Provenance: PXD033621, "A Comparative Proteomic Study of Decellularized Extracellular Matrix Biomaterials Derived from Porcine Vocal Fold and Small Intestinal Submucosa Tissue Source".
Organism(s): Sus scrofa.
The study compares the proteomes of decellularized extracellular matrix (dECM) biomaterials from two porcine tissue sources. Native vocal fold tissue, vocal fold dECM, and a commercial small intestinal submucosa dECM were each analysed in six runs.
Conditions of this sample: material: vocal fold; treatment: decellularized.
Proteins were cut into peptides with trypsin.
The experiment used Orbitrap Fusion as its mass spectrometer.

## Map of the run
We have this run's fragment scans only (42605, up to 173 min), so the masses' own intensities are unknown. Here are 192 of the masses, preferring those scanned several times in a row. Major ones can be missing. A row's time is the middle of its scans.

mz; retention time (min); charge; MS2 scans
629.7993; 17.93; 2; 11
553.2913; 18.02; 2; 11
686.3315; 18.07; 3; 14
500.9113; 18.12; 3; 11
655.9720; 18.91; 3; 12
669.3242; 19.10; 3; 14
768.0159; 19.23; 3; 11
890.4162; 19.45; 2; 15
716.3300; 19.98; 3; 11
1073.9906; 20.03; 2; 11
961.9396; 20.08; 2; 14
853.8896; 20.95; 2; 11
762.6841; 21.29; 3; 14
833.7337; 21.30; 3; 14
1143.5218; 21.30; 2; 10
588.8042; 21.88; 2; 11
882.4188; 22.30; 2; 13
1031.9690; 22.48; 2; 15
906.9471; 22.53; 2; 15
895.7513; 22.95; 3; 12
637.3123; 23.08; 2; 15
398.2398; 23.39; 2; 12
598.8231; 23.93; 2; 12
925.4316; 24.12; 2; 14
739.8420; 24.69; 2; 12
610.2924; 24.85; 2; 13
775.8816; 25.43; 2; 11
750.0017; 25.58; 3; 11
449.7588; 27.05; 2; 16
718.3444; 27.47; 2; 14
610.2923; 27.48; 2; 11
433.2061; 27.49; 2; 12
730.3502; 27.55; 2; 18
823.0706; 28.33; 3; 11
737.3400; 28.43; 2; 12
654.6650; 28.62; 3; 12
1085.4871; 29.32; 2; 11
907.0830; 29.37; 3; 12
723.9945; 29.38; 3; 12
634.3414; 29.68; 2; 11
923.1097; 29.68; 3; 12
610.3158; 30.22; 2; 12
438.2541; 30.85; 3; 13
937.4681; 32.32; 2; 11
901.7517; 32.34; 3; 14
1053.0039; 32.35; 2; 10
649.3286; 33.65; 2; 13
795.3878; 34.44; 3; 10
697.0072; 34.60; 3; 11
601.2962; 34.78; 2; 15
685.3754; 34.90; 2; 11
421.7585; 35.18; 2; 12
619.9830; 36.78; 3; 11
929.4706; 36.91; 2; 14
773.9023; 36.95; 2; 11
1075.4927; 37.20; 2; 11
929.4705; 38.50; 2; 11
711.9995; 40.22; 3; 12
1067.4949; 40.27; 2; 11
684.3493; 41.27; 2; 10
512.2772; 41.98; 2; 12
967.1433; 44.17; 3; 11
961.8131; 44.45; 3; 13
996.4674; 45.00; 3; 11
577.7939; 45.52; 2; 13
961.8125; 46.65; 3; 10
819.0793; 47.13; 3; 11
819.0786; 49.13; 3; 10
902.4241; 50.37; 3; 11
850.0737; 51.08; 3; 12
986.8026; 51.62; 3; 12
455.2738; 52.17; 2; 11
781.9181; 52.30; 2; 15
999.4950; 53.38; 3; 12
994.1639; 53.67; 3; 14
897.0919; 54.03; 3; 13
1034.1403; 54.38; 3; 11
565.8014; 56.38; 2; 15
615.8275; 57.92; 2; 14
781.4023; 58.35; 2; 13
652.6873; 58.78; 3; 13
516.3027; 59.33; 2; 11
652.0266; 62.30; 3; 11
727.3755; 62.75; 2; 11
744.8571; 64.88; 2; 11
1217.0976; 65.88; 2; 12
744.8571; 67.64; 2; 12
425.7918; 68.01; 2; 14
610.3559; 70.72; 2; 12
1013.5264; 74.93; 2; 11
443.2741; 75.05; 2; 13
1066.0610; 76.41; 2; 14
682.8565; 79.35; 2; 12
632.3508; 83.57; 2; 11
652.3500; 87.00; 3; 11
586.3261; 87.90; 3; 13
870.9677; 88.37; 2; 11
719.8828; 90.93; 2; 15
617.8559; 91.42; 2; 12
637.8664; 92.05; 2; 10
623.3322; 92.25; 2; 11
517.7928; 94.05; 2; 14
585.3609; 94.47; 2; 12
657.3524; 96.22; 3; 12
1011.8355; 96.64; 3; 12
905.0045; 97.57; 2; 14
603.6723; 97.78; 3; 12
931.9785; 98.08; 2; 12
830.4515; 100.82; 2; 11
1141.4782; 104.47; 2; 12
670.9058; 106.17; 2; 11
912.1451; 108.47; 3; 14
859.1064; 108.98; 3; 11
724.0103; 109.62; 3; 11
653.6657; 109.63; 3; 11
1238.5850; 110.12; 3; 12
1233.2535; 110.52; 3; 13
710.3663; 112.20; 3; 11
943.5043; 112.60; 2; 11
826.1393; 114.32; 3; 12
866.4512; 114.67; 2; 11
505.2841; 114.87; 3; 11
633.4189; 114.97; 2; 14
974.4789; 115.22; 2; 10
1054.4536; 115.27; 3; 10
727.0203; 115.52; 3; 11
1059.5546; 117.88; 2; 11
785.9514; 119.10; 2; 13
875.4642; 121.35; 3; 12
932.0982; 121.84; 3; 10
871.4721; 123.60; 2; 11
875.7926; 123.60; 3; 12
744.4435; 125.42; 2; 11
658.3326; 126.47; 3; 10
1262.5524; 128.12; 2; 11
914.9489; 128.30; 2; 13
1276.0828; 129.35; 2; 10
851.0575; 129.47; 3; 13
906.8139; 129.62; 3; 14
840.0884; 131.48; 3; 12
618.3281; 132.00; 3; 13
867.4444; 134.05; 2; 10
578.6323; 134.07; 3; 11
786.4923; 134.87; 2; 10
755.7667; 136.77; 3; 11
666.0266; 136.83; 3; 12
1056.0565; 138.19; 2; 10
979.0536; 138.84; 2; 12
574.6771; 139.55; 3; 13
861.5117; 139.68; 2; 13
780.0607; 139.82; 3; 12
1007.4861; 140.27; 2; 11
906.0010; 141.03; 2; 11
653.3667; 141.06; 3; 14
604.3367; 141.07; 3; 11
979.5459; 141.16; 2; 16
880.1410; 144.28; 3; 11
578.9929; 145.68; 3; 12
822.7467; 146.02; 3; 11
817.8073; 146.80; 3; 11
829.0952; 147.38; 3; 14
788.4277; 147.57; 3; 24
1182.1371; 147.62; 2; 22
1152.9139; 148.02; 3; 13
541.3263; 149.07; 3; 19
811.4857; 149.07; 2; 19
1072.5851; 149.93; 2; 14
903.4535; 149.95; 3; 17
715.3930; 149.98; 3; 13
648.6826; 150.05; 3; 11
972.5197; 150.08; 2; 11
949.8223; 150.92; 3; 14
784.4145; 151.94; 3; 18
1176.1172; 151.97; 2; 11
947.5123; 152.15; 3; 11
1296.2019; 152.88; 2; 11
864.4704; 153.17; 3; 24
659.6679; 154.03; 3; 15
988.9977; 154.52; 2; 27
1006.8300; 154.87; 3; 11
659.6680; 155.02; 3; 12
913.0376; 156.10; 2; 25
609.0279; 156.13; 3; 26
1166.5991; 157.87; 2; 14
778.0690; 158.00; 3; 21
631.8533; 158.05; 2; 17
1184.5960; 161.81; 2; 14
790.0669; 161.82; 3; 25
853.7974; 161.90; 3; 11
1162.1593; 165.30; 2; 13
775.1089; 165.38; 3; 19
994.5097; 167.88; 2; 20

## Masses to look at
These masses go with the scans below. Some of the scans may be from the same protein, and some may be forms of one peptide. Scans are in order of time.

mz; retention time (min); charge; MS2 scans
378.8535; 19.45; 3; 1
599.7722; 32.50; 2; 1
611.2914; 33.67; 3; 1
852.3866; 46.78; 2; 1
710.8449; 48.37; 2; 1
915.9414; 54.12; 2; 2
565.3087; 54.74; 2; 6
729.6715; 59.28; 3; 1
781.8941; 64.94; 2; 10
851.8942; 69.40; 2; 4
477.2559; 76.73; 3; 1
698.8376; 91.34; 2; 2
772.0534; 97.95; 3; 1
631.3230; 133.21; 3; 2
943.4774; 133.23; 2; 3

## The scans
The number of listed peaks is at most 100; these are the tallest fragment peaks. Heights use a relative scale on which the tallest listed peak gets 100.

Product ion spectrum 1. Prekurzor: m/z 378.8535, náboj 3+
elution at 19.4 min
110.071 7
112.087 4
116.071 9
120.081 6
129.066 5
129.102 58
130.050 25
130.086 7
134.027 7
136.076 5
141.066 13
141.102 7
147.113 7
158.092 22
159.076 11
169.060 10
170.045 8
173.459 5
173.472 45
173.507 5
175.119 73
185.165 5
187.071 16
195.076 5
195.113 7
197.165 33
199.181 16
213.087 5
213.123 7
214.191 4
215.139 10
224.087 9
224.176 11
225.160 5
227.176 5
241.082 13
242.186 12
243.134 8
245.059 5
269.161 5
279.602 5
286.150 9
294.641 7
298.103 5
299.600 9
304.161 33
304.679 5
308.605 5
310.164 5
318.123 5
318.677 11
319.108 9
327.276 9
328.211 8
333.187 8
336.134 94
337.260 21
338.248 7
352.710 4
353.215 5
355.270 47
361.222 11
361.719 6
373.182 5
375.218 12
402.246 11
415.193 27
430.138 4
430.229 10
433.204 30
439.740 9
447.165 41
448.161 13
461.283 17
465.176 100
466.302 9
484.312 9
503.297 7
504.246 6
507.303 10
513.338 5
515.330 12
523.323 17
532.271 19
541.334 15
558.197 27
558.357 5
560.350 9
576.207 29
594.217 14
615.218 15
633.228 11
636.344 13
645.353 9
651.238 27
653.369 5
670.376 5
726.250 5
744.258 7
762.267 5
Annotated peaks:
- y1 +R, 175.12
- y2 +C[Carboxymethyl], 336.13
- y3 +E, 465.18
- y4 +E, 594.22
- y5 +G, 651.24
- b2 +KL, 242.19
- b3 +L, 355.27
- b4 +E, 484.31
- b5 +G, 541.33
- b6 +E, 670.38
- y1-NH3, 158.09
- y2-H2O, 318.12
- y2-NH3, 319.11
- y3-H2O, 447.17
- y3-H2O^2, 224.09
- y4-H2O, 576.21
- y5-H2O, 633.23
- y6-H2O, 762.27
- b2-H2O, 224.18
- b2-NH3, 225.16
- b3-H2O, 337.26
- b3-NH3, 338.25
- b4-H2O, 466.30
- b5-H2O, 523.32
- a2, 214.19
- a3, 327.28
- a5, 513.34
- EG-CO internal, 159.08
- EG-H2O internal, 169.06
- EG internal, 187.07
- LL-CO internal, 199.18
- LE-CO internal, 215.14
- LL internal, 227.18
- LE internal, 243.13
- R-NH3 immonium, 112.09
Best match: KLLEGEEC[Carboxymethyl]R - high, 99%

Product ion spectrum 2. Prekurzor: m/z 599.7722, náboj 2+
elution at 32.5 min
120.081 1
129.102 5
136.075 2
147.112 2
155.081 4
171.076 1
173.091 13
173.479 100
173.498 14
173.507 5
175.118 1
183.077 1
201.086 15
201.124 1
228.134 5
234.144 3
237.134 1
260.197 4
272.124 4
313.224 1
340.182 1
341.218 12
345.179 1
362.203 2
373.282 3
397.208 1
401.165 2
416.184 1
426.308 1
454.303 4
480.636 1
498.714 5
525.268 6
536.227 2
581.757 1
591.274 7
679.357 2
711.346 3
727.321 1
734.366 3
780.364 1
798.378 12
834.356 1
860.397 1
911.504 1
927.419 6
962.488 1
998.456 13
Annotated peaks:
- y1 +K, 147.11
- y2 +S, 234.14
- y3 +Q, 362.20
- y4 +Y, 525.27
- y5 +W, 711.35
- y6 +S, 798.38
- y7 +E, 927.42
- y8 +A, 998.46
- b2 +AE, 201.09
- b3 +A, 272.12
- b4 +E, 401.17
- y1-H2O, 129.10
- y3-NH3, 345.18
- y6-H2O, 780.36
- b2-H2O, 183.08
- a2, 173.09
- Y immonium, 136.08
Best match: AEAESWYQSK - high, 99%

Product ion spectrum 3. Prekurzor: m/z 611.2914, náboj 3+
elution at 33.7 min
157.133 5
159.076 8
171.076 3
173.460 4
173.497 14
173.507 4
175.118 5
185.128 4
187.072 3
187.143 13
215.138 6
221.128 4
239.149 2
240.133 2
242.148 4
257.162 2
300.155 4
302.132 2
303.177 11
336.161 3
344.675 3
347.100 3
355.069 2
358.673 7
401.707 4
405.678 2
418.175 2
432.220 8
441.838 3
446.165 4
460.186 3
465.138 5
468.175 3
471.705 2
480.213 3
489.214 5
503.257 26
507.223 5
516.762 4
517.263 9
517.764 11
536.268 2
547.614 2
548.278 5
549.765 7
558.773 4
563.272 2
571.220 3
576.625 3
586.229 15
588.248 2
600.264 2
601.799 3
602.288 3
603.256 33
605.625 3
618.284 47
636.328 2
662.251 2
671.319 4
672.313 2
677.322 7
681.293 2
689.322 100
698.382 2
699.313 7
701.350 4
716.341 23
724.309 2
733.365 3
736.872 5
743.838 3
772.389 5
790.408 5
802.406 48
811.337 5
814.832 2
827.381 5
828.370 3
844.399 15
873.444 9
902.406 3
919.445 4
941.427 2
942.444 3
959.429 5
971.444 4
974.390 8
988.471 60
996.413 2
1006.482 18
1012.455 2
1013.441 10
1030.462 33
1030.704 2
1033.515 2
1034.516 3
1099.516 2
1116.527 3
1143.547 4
Annotated peaks:
- y1 +R, 175.12
- y2 +Q, 303.18
- y3 +E, 432.22
- y4 +A, 503.26
- y5 +D, 618.28
- y6 +A, 689.32
- y7 +I, 802.41
- y7^2, 401.71
- y8 +A, 873.44
- y9 +N[Deamidated], 988.47
- y10 +Q, 1116.53
- y10^2, 558.77
- b2 +KQ, 257.16
- b3 +C[Carboxymethyl], 418.18
- b4 +A, 489.21
- b5 +N, 603.26
- b5^2, 302.13
- b6 +L, 716.34
- b6^2, 358.67
- b7 +Q, 844.40
- b8 +N[Deamidated], 959.43
- b8^2, 480.21
- b9 +A, 1030.46
- b10 +I, 1143.55
- y6-H2O^2, 336.16
- y9-NH3, 971.44
- y10-H2O^2, 549.77
- b2-H2O, 239.15
- b2-NH3, 240.13
- b5-NH3, 586.23
- b6-NH3, 699.31
- b8-NH3^2, 471.71
- b9-H2O, 1012.46
- b9-NH3, 1013.44
- b9-NH3^2, 507.22
- b10-H2O^2, 563.27
- AI-CO internal, 157.13
- N[Deamidated]A-CO internal, 159.08
- AI internal, 185.13
- N[Deamidated]A internal, 187.07
- LQ internal, 242.15
- N[Deamidated]AI internal, 300.16
- C[Carboxymethyl]AN internal, 347.10
- C[Carboxymethyl]ANL internal, 460.19
Best match: KQC[Carboxymethyl]ANLQN[Deamidated]AIADAEQR - high, 99%

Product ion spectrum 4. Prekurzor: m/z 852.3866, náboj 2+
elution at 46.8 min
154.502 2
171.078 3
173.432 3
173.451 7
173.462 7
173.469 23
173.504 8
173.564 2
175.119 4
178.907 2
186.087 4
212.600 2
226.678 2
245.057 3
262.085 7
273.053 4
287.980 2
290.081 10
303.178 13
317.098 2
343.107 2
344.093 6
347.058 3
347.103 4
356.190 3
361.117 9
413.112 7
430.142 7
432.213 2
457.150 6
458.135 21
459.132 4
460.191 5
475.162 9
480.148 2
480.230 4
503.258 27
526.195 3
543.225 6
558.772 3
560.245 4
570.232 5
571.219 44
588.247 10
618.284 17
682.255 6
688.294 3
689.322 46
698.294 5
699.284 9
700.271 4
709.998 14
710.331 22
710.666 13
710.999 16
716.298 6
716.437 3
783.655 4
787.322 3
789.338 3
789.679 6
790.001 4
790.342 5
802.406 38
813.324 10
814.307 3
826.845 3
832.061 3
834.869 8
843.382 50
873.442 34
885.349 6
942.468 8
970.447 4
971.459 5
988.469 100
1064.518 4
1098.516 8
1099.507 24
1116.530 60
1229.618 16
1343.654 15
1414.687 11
Compared with scan 3, the neutral mass is about 128.09 Da lighter. Shared peaks include scan 3's y4, y5, y6, y7, y8, y9, y10 and y10^2. Moved by the same mass: that scan's b3 to 290.08 (b2 here), b4 to 361.12 (b3 here), b5 to 475.16 (b4 here), b6 to 588.25 (b5 here), b7 to 716.30 (b6 here).
Annotated peaks:
- y1 +R, 175.12
- y2 +Q, 303.18
- y4 +AE, 503.26
- y5 +D, 618.28
- y6 +A, 689.32
- y7 +I, 802.41
- y8 +A, 873.44
- y9 +N[Deamidated], 988.47
- y10 +Q, 1116.53
- y10^2, 558.77
- y11 +L, 1229.62
- y12 +N, 1343.65
- y13 +A, 1414.69
- b2 +QC[Carboxymethyl], 290.08
- b3 +A, 361.12
- b4 +N, 475.16
- b5 +L, 588.25
- b6 +Q, 716.30
- y10-H2O, 1098.52
- y10-NH3, 1099.51
- b2-NH3, 273.05
- b3-H2O, 343.11
- b3-NH3, 344.09
- b4-H2O, 457.15
- b4-NH3, 458.14
- b5-H2O, 570.23
- b5-NH3, 571.22
- b6-H2O, 698.29
- b6-NH3, 699.28
- b7-H2O, 813.32
- b7-NH3, 814.31
- b8-NH3, 885.35
- a2, 262.09
- precursor-H2O^2, 843.38
- AN internal, 186.09
- C[Carboxymethyl]AN internal, 347.10
Best match: QC[Carboxymethyl]ANLQN[Deamidated]AIADAEQR - high, 99%

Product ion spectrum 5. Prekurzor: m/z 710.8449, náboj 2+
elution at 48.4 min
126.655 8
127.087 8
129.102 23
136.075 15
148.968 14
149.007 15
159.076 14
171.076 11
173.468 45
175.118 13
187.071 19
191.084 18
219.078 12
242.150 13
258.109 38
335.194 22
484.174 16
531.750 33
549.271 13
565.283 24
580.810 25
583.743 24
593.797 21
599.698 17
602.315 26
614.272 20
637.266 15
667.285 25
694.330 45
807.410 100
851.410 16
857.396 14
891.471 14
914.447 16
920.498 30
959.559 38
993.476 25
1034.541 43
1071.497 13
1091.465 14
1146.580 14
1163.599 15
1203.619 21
Annotated peaks:
- y3 +TSK, 335.19
- y5 +TE, 565.28
- y6 +E, 694.33
- y7 +L, 807.41
- y8 +I, 920.50
- y9 +N, 1034.54
- y10 +E, 1163.60
- b2 +GE, 187.07
- b3 +A, 258.11
- b6 +ENI, 614.27
- y1-H2O, 129.10
- b5-NH3, 484.17
- a2, 159.08
Best match: GEAENILETETSK - high, 99%

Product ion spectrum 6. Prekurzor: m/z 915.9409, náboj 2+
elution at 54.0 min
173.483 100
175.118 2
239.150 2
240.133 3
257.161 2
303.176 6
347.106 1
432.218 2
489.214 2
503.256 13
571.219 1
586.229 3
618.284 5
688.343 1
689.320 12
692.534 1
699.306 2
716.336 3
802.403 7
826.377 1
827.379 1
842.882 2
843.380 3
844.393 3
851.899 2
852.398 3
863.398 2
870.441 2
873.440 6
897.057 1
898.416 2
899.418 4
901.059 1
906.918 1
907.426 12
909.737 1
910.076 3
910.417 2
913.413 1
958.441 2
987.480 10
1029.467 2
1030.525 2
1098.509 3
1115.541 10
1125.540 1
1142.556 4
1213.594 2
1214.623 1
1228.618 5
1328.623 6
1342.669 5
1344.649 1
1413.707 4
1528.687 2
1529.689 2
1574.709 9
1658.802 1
Compared with scan 3, this peptide measures about 0.99 Da lighter. The peaks in common include that scan's y1, y2, y3, y4, y5, y6, y7 and y8. Shifted by that mass: that scan's b8 to 958.44, b9 to 1029.47, b10 to 1142.56, y9 to 987.48, y10 to 1115.54.
Annotated peaks:
- y1 +R, 175.12
- y2 +Q, 303.18
- y3 +E, 432.22
- y4 +A, 503.26
- y5 +D, 618.28
- y6 +A, 689.32
- y7 +I, 802.40
- y8 +A, 873.44
- y9 +N, 987.48
- y10 +Q, 1115.54
- y11 +L, 1228.62
- y12 +N, 1342.67
- y13 +A, 1413.71
- y14 +C[Carboxymethyl], 1574.71
- y15^2 +Q, 851.90
- b2 +KQ, 257.16
- b4 +C[Carboxymethyl]A, 489.21
- b6 +NL, 716.34
- b7 +Q, 844.39
- b8 +N, 958.44
- b9 +A, 1029.47
- b10 +I, 1142.56
- b11 +A, 1213.59
- b12 +D, 1328.62
- b14 +AE, 1528.69
- y10-NH3, 1098.51
- y15-H2O^2, 842.88
- y15-NH3^2, 843.38
- b2-H2O, 239.15
- b2-NH3, 240.13
- b5-NH3, 586.23
- b6-NH3, 699.31
- b7-H2O, 826.38
- b7-NH3, 827.38
- b10-NH3, 1125.54
- a6, 688.34
- precursor-NH3^2, 907.43
- y15^2 iso1, 852.40
- b14 iso1, 1529.69
Best match: KQC[Carboxymethyl]ANLQNAIADAEQR - high, 99%

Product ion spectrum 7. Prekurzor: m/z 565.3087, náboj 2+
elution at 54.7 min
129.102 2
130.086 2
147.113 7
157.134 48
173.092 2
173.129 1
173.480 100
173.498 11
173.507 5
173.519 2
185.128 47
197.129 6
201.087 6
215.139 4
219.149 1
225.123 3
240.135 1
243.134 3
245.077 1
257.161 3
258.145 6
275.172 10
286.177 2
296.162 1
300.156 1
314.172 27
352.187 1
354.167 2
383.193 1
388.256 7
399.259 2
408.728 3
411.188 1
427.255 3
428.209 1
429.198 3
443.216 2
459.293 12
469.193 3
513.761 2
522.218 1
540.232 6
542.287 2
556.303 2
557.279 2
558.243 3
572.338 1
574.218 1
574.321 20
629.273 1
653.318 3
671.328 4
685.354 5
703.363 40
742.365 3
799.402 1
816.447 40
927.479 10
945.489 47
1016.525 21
Annotated peaks:
- y1 +K, 147.11
- y2 +Q, 275.17
- y3 +L, 388.26
- y4 +A, 459.29
- y5 +D, 574.32
- y6 +E, 703.36
- y6^2, 352.19
- y7 +L, 816.45
- y7^2, 408.73
- y8 +E, 945.49
- y9 +A, 1016.53
- b2 +LA, 185.13
- b3 +E, 314.17
- b4 +L, 427.26
- b5 +E, 556.30
- b6 +D, 671.33
- b7 +A, 742.37
- y1-H2O, 129.10
- y1-NH3, 130.09
- y2-H2O, 257.16
- y2-NH3, 258.15
- y6-H2O, 685.35
- y8-H2O, 927.48
- b3-H2O, 296.16
- b6-H2O, 653.32
- a2, 157.13
- a3, 286.18
- a4, 399.26
- AE-CO internal, 173.09
- AE internal, 201.09
- EL-CO internal, 215.14
- EL-H2O internal, 225.12
- EL internal, 243.13
- ED internal, 245.08
- DAL internal, 300.16
- LEDA internal, 429.20
- AELE internal, 443.22
Best match: LAELEDALQK - high, 99%

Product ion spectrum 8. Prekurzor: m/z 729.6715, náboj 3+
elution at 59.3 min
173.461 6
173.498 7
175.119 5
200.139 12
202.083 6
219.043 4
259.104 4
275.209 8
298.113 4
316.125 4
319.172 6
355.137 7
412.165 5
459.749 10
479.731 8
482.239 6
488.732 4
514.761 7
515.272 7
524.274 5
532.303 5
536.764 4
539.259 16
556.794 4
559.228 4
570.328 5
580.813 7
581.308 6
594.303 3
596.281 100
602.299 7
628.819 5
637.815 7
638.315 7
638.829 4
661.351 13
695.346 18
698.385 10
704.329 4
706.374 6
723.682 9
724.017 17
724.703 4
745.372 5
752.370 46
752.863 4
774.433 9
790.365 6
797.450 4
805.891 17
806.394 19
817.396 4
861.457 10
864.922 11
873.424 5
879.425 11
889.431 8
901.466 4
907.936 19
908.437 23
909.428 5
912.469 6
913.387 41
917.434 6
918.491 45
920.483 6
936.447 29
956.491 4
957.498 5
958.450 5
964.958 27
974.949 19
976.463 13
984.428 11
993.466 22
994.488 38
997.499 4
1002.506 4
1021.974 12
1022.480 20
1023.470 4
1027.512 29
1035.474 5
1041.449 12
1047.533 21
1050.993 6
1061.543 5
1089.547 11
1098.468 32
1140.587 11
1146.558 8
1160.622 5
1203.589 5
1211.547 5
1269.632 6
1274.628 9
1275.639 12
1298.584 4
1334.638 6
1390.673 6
Annotated peaks:
- y1 +R, 175.12
- y3 +GS, 319.17
- y4 +Y, 482.24
- y5 +G, 539.26
- y6 +G, 596.28
- y7 +V, 695.35
- y8 +G, 752.37
- y9 +C[Carboxymethyl], 913.39
- y10 +A, 984.43
- y11 +G, 1041.45
- y12 +G, 1098.47
- y13 +L, 1211.55
- y14 +S, 1298.58
- y17^2 +GRV, 805.89
- y18^2 +F, 879.43
- y19^2 +G, 907.94
- y20^2 +G, 936.45
- y21^2 +G, 964.96
- y22^2 +G, 993.47
- y23^2 +G, 1021.97
- b3 +SGG, 202.08
- b4 +G, 259.10
- b5 +G, 316.13
- b10, 790.37
- b11 +V, 889.43
- b12 +S, 976.46
- b12^2, 488.73
- b13 +L, 1089.55
- b14 +G, 1146.56
- b15 +G, 1203.59
- b15^2, 602.30
- b16 +A, 1274.63
- b16^2, 637.82
- b5-H2O, 298.11
- b6-H2O, 355.14
- b8-H2O, 559.23
- b12-H2O, 958.45
- b12-H2O^2, 479.73
- b13-NH3^2, 536.76
- C[Carboxymethyl]G internal, 219.04
- b16^2 iso1, 638.32
- y17^2 iso1, 806.39
- y19^2 iso1, 908.44
- y23^2 iso1, 1022.48
- b16 iso1, 1275.64
Best match: SGGGGGGFGRVSLGGAC[Carboxymethyl]GVGGYGSR - high, 99%

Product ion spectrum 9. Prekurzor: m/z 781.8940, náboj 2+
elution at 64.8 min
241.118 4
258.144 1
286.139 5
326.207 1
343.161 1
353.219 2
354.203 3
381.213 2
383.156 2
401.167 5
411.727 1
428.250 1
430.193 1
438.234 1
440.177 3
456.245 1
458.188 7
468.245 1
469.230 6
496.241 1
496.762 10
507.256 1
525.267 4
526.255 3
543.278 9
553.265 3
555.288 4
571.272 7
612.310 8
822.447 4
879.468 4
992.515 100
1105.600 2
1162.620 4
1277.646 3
Annotated peaks: -
Best match: no reliable match

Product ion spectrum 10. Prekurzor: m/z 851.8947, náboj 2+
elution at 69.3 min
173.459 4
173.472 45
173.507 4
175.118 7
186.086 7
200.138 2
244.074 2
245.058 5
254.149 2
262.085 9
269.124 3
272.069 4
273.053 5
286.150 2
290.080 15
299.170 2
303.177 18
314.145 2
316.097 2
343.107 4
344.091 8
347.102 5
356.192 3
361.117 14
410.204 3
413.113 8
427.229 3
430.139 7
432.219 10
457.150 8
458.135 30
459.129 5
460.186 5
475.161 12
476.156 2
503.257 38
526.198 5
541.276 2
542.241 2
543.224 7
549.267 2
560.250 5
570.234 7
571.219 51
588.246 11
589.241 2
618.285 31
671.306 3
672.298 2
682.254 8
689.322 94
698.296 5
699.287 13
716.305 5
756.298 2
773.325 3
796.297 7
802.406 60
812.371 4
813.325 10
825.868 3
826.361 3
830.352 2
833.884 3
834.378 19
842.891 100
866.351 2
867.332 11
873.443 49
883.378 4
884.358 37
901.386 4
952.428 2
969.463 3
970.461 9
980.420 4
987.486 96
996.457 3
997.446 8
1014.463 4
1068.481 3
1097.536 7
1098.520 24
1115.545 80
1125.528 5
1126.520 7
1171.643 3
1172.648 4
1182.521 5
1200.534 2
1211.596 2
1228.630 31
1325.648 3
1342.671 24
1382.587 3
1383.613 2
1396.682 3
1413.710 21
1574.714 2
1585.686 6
Compared with scan 4, this peptide measures about 0.98 Da lighter. The peaks in common include that scan's b6, y1, y2, y4, y5, y6, y7 and y8. Moved by the same mass: scan 4's y9 to 987.49, y10 to 1115.55, y11 to 1228.63, y12 to 1342.67, y13 to 1413.71.
Annotated peaks:
- y1 +R, 175.12
- y2 +Q, 303.18
- y3 +E, 432.22
- y4 +A, 503.26
- y5 +D, 618.29
- y6 +A, 689.32
- y7 +I, 802.41
- y8 +A, 873.44
- y9 +N, 987.49
- y10 +Q, 1115.55
- y11 +L, 1228.63
- y12 +N, 1342.67
- y13 +A, 1413.71
- y14 +C[Carboxymethyl], 1574.71
- b2 +QC[Carboxymethyl], 290.08
- b3 +A, 361.12
- b4 +N, 475.16
- b5 +L, 588.25
- b6 +Q, 716.31
- b7 +N, 830.35
- b8 +A, 901.39
- b9 +I, 1014.46
- b11 +AD, 1200.53
- y2-NH3, 286.15
- y6-H2O, 671.31
- y6-NH3, 672.30
- y9-NH3, 970.46
- y10-H2O, 1097.54
- y10-NH3, 1098.52
- y10-H2O^2, 549.27
- y11-NH3, 1211.60
- y12-NH3, 1325.65
- y13-NH3, 1396.68
- b2-H2O, 272.07
- b2-NH3, 273.05
- b3-H2O, 343.11
- b3-NH3, 344.09
- b4-H2O, 457.15
- b4-NH3, 458.14
- b5-H2O, 570.23
- b5-NH3, 571.22
- b6-H2O, 698.30
- b7-NH3, 813.33
- b8-H2O, 883.38
- b8-NH3, 884.36
- b9-H2O, 996.46
- b9-NH3, 997.45
- b10-NH3, 1068.48
- b11-H2O, 1182.52
- a2, 262.09
- a5, 560.25
- precursor-H2O^2, 842.89
- AN internal, 186.09
- ANL internal, 299.17
- QNA internal, 314.15
- C[Carboxymethyl]AN internal, 347.10
- NLQ internal, 356.19
- ANLQ internal, 427.23
- C[Carboxymethyl]ANL internal, 460.19
Best match: QC[Carboxymethyl]ANLQNAIADAEQR - high, 99%

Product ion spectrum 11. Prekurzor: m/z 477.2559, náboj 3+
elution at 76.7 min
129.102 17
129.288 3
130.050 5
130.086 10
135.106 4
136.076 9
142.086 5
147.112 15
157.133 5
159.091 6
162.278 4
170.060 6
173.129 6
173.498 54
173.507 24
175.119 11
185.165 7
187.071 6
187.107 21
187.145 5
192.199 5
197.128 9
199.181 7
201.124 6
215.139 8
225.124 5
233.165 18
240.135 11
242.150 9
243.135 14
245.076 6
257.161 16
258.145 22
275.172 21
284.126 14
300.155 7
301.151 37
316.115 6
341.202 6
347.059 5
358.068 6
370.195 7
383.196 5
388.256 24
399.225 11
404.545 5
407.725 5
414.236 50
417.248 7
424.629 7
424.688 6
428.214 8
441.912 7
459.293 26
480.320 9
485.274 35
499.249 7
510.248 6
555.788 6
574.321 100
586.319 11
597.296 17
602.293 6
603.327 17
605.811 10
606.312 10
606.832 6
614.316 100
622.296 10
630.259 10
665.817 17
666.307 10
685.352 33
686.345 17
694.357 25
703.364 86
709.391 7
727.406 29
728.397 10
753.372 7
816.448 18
Relative to scan 7, the neutral mass is about 300.14 Da heavier. Recurring here: that scan's y1, y2, y3, y4, y5, y6 and y7. Shifted by that mass: scan 7's b2 to 485.27 (b4 here), b3 to 614.32 (b5 here), b4 to 727.41 (b6 here).
Annotated peaks:
- y1 +K, 147.11
- y2 +Q, 275.17
- y3 +L, 388.26
- y4 +A, 459.29
- y5 +D, 574.32
- y6 +E, 703.36
- y7 +L, 816.45
- b2 +NK[Carboxymethyl], 301.15
- b3 +L, 414.24
- b4 +A, 485.27
- b5 +E, 614.32
- b6 +L, 727.41
- y1-H2O, 129.10
- y1-NH3, 130.09
- y2-H2O, 257.16
- y2-NH3, 258.15
- y6-H2O, 685.35
- b2-NH3, 284.13
- b5-NH3, 597.30
- b6-H2O, 709.39
- a5, 586.32
- DA internal, 187.07
- EL-CO internal, 215.14
- EL-H2O internal, 225.12
- LQ internal, 242.15
- EL internal, 243.14
- ED internal, 245.08
- DAL internal, 300.16
- EDA internal, 316.12
- DALQ internal, 428.21
Best match: NK[Carboxymethyl]LAELEDALQK - medium, 75%

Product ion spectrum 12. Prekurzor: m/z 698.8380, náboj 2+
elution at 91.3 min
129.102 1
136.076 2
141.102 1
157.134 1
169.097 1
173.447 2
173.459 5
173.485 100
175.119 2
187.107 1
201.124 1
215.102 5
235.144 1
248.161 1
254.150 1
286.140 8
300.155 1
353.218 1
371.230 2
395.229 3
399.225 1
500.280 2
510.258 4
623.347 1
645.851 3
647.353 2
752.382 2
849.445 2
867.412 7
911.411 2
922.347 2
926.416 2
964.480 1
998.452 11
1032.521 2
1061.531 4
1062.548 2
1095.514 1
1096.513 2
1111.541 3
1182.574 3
Annotated peaks:
- y2 +TK, 248.16
- y3 +F, 395.23
- y4 +N[Deamidated], 510.26
- y5 +I, 623.35
- y6 +E, 752.38
- y7 +D, 867.41
- y8 +M, 998.45
- y9 +L, 1111.54
- y10 +A, 1182.57
- b2 +VD, 215.10
- b3 +A, 286.14
- b4 +L, 399.23
- y1-H2O, 129.10
- a2, 187.11
- a4, 371.23
- DAL internal, 300.16
Best match: VDALMDEIN[Deamidated]FTK - high, 99%

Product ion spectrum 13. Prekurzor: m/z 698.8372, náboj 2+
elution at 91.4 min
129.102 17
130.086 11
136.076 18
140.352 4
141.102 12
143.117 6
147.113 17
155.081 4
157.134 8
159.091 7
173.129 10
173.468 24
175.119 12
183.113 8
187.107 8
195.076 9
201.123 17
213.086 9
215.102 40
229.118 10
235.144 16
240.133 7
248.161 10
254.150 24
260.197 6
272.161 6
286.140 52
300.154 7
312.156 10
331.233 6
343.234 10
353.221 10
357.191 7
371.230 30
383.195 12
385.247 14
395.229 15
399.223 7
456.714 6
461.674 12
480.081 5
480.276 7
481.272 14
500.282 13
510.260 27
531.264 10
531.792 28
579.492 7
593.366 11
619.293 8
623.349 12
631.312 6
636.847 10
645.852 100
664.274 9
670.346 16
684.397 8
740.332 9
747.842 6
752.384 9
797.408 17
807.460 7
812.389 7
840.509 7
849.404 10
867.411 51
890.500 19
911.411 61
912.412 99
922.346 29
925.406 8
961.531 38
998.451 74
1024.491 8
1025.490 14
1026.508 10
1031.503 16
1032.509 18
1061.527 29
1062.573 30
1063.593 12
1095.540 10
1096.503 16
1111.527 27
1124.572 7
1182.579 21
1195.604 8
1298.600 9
The same precursor as scan 12 and at about the same time. Recurring here: that scan's y2, y3, y4, y6, y7, y8, y9 and y10.
Annotated peaks:
- y1 +K, 147.11
- y2 +T, 248.16
- y3 +F, 395.23
- y4 +N[Deamidated], 510.26
- y6 +EI, 752.38
- y7 +D, 867.41
- y8 +M, 998.45
- y9 +L, 1111.53
- y10 +A, 1182.58
- b2 +VD, 215.10
- b3 +A, 286.14
- b4 +L, 399.22
- y1-H2O, 129.10
- y1-NH3, 130.09
- y7-H2O, 849.40
- a2, 187.11
- a4, 371.23
- DAL internal, 300.15
Best match: VDALMDEIN[Deamidated]FTK - high, 99%

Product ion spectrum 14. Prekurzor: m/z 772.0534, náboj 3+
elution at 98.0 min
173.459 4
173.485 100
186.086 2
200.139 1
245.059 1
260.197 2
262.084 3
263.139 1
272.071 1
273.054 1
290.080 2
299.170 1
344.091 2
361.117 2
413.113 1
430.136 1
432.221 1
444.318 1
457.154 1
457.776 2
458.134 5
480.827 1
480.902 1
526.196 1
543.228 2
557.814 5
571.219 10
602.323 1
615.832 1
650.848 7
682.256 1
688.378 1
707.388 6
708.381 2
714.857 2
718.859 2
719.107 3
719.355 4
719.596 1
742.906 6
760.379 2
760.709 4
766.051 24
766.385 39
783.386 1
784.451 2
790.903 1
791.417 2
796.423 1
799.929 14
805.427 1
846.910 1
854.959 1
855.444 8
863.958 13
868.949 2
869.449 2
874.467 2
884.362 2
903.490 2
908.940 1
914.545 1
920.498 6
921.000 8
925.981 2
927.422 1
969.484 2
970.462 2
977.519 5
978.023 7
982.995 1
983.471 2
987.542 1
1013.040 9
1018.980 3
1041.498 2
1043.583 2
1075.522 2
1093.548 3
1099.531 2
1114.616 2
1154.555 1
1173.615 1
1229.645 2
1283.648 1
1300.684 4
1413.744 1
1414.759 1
Relative to scan 10, the neutral mass is about 611.36 Da heavier. The peaks in common include that scan's b2 and b3. Shifted by that mass: scan 10's y2 to 914.55 (y8 here), y3 to 1043.58 (y9 here), y4 to 1114.62 (y10 here), y5 to 1229.65 (y11 here), y6 to 1300.68 (y12 here).
Annotated peaks:
- y2 +LK, 260.20
- y4 +LA, 444.32
- y8, 914.55
- y8^2, 457.78
- y9 +E, 1043.58
- y10 +A, 1114.62
- y10^2, 557.81
- y11 +D, 1229.65
- y12 +A, 1300.68
- y12^2, 650.85
- y13^2 +I, 707.39
- y14^2 +A, 742.91
- y15^2 +N, 799.93
- y16^2 +Q, 863.96
- y17^2 +L, 920.50
- y18^2 +N, 977.52
- y19^2 +A, 1013.04
- y20^2 +C[Carboxymethyl], 1093.55
- b2 +QC[Carboxymethyl], 290.08
- b3 +A, 361.12
- y12-NH3, 1283.65
- y15-NH3^2, 791.42
- y16-H2O^2, 854.96
- y16-NH3^2, 855.44
- b2-H2O, 272.07
- b2-NH3, 273.05
- b3-NH3, 344.09
- b4-H2O, 457.15
- b4-NH3, 458.13
- b5-NH3, 571.22
- b8-NH3, 884.36
- b19-H2O^2, 1018.98
- b20-H2O^2, 1075.52
- a2, 262.08
- precursor-H2O^3, 766.05
- precursor-NH3^3, 766.39
- AN internal, 186.09
- ANL internal, 299.17
- y17^2 iso1, 921.00
- y18^2 iso1, 978.02
Best match: QC[Carboxymethyl]ANLQNAIADAEQRGELALK - high, 99%

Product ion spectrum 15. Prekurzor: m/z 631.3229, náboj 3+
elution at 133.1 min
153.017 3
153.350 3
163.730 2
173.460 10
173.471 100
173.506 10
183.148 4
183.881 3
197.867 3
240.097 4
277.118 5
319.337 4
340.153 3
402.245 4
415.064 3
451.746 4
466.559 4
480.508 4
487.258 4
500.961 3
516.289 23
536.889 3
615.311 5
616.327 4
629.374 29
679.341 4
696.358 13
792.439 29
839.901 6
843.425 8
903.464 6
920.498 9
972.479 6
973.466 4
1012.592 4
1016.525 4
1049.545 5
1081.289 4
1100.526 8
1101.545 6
Annotated peaks:
- y3 +NLR, 402.25
- y4 +N, 516.29
- y5 +I, 629.37
- y6 +Y, 792.44
- y7 +Q, 920.50
- y8 +E, 1049.55
- b6, 696.36
- b7 +F, 843.43
- b8 +E, 972.48
- b9 +Q, 1100.53
- y7-NH3, 903.46
- b3-NH3, 340.15
- FE internal, 277.12
- EPLF internal, 487.26
- PLFEQ internal, 615.31
Best match: QN[Deamidated]LEPLFEQYINNLR - fairly high, 95%

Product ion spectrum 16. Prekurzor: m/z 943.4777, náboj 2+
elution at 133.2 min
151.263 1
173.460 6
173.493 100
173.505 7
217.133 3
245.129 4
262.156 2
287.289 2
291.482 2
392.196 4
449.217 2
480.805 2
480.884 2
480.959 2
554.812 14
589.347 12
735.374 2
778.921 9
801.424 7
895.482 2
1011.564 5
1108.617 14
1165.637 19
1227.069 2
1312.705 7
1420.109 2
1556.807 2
Annotated peaks:
- y5, 589.35
- y7 +PD, 801.42
- y9 +PL, 1011.56
- y10 +P, 1108.62
- y10^2, 554.81
- y11 +G, 1165.64
- y12 +F, 1312.71
- y14^2 +PF, 778.92
- PFF internal, 392.20
- PFFG internal, 449.22
Best match: DDVPFFGPPLPDPAVFR - fairly high, 90%

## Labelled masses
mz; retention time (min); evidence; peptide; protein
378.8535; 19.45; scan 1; KLLEGEEC[Carboxymethyl]R; Keratin, type II cytoskeletal 5 (A0A4X1WBQ8) (or a close relative)
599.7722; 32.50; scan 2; AEAESWYQSK; a variant or close relative of Keratin, type II cytoskeletal 5 (A0A4X1WBQ8)
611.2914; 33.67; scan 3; KQC[Carboxymethyl]ANLQN[Deamidated]AIADAEQR; Keratin, type II cytoskeletal 5 (A0A4X1WBQ8) (or a close relative)
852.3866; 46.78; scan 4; QC[Carboxymethyl]ANLQN[Deamidated]AIADAEQR; Keratin, type II cytoskeletal 5 (A0A4X1WBQ8) (or a close relative)
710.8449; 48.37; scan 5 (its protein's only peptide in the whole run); GEAENILETETSK; PLGRKT (rests on one peptide)
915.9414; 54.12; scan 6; KQC[Carboxymethyl]ANLQNAIADAEQR; Keratin, type II cytoskeletal 5 (A0A4X1WBQ8) (or a close relative)
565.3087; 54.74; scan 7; LAELEDALQK; Keratin, type II cytoskeletal 5 (A0A4X1WBQ8) (or a close relative)
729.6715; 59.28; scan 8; SGGGGGGFGRVSLGGAC[Carboxymethyl]GVGGYGSR; Keratin, type II cytoskeletal 5 (A0A4X1WBQ8) (or a close relative)
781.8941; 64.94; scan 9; unknown; -
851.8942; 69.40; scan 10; QC[Carboxymethyl]ANLQNAIADAEQR; Keratin, type II cytoskeletal 5 (A0A4X1WBQ8) (or a close relative)
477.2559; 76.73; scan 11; NK[Carboxymethyl]LAELEDALQK (uncertain); Keratin, type II cytoskeletal 5 (A0A4X1WBQ8) (or a close relative), if the peptide is right
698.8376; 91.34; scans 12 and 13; VDALMDEIN[Deamidated]FTK; Keratin, type II cytoskeletal 5 (A0A4X1WBQ8) (or a close relative)
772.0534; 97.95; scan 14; QC[Carboxymethyl]ANLQNAIADAEQRGELALK; Keratin, type II cytoskeletal 5 (A0A4X1WBQ8) (or a close relative)
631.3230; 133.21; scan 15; QN[Deamidated]LEPLFEQYINNLR; Keratin, type II cytoskeletal 5 (A0A4X1WBQ8) (or a close relative)
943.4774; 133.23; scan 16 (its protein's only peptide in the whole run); DDVPFFGPPLPDPAVFR; RAP1GAP (rests on one peptide)

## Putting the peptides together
- Scans 1, 2, 3, 4, 6, 7, 8, 10, 12, 13, 14 and 15: 9 peptides of Keratin, type II cytoskeletal 5 (A0A4X1WBQ8) or of its close relatives. Scan 11 may belong here too.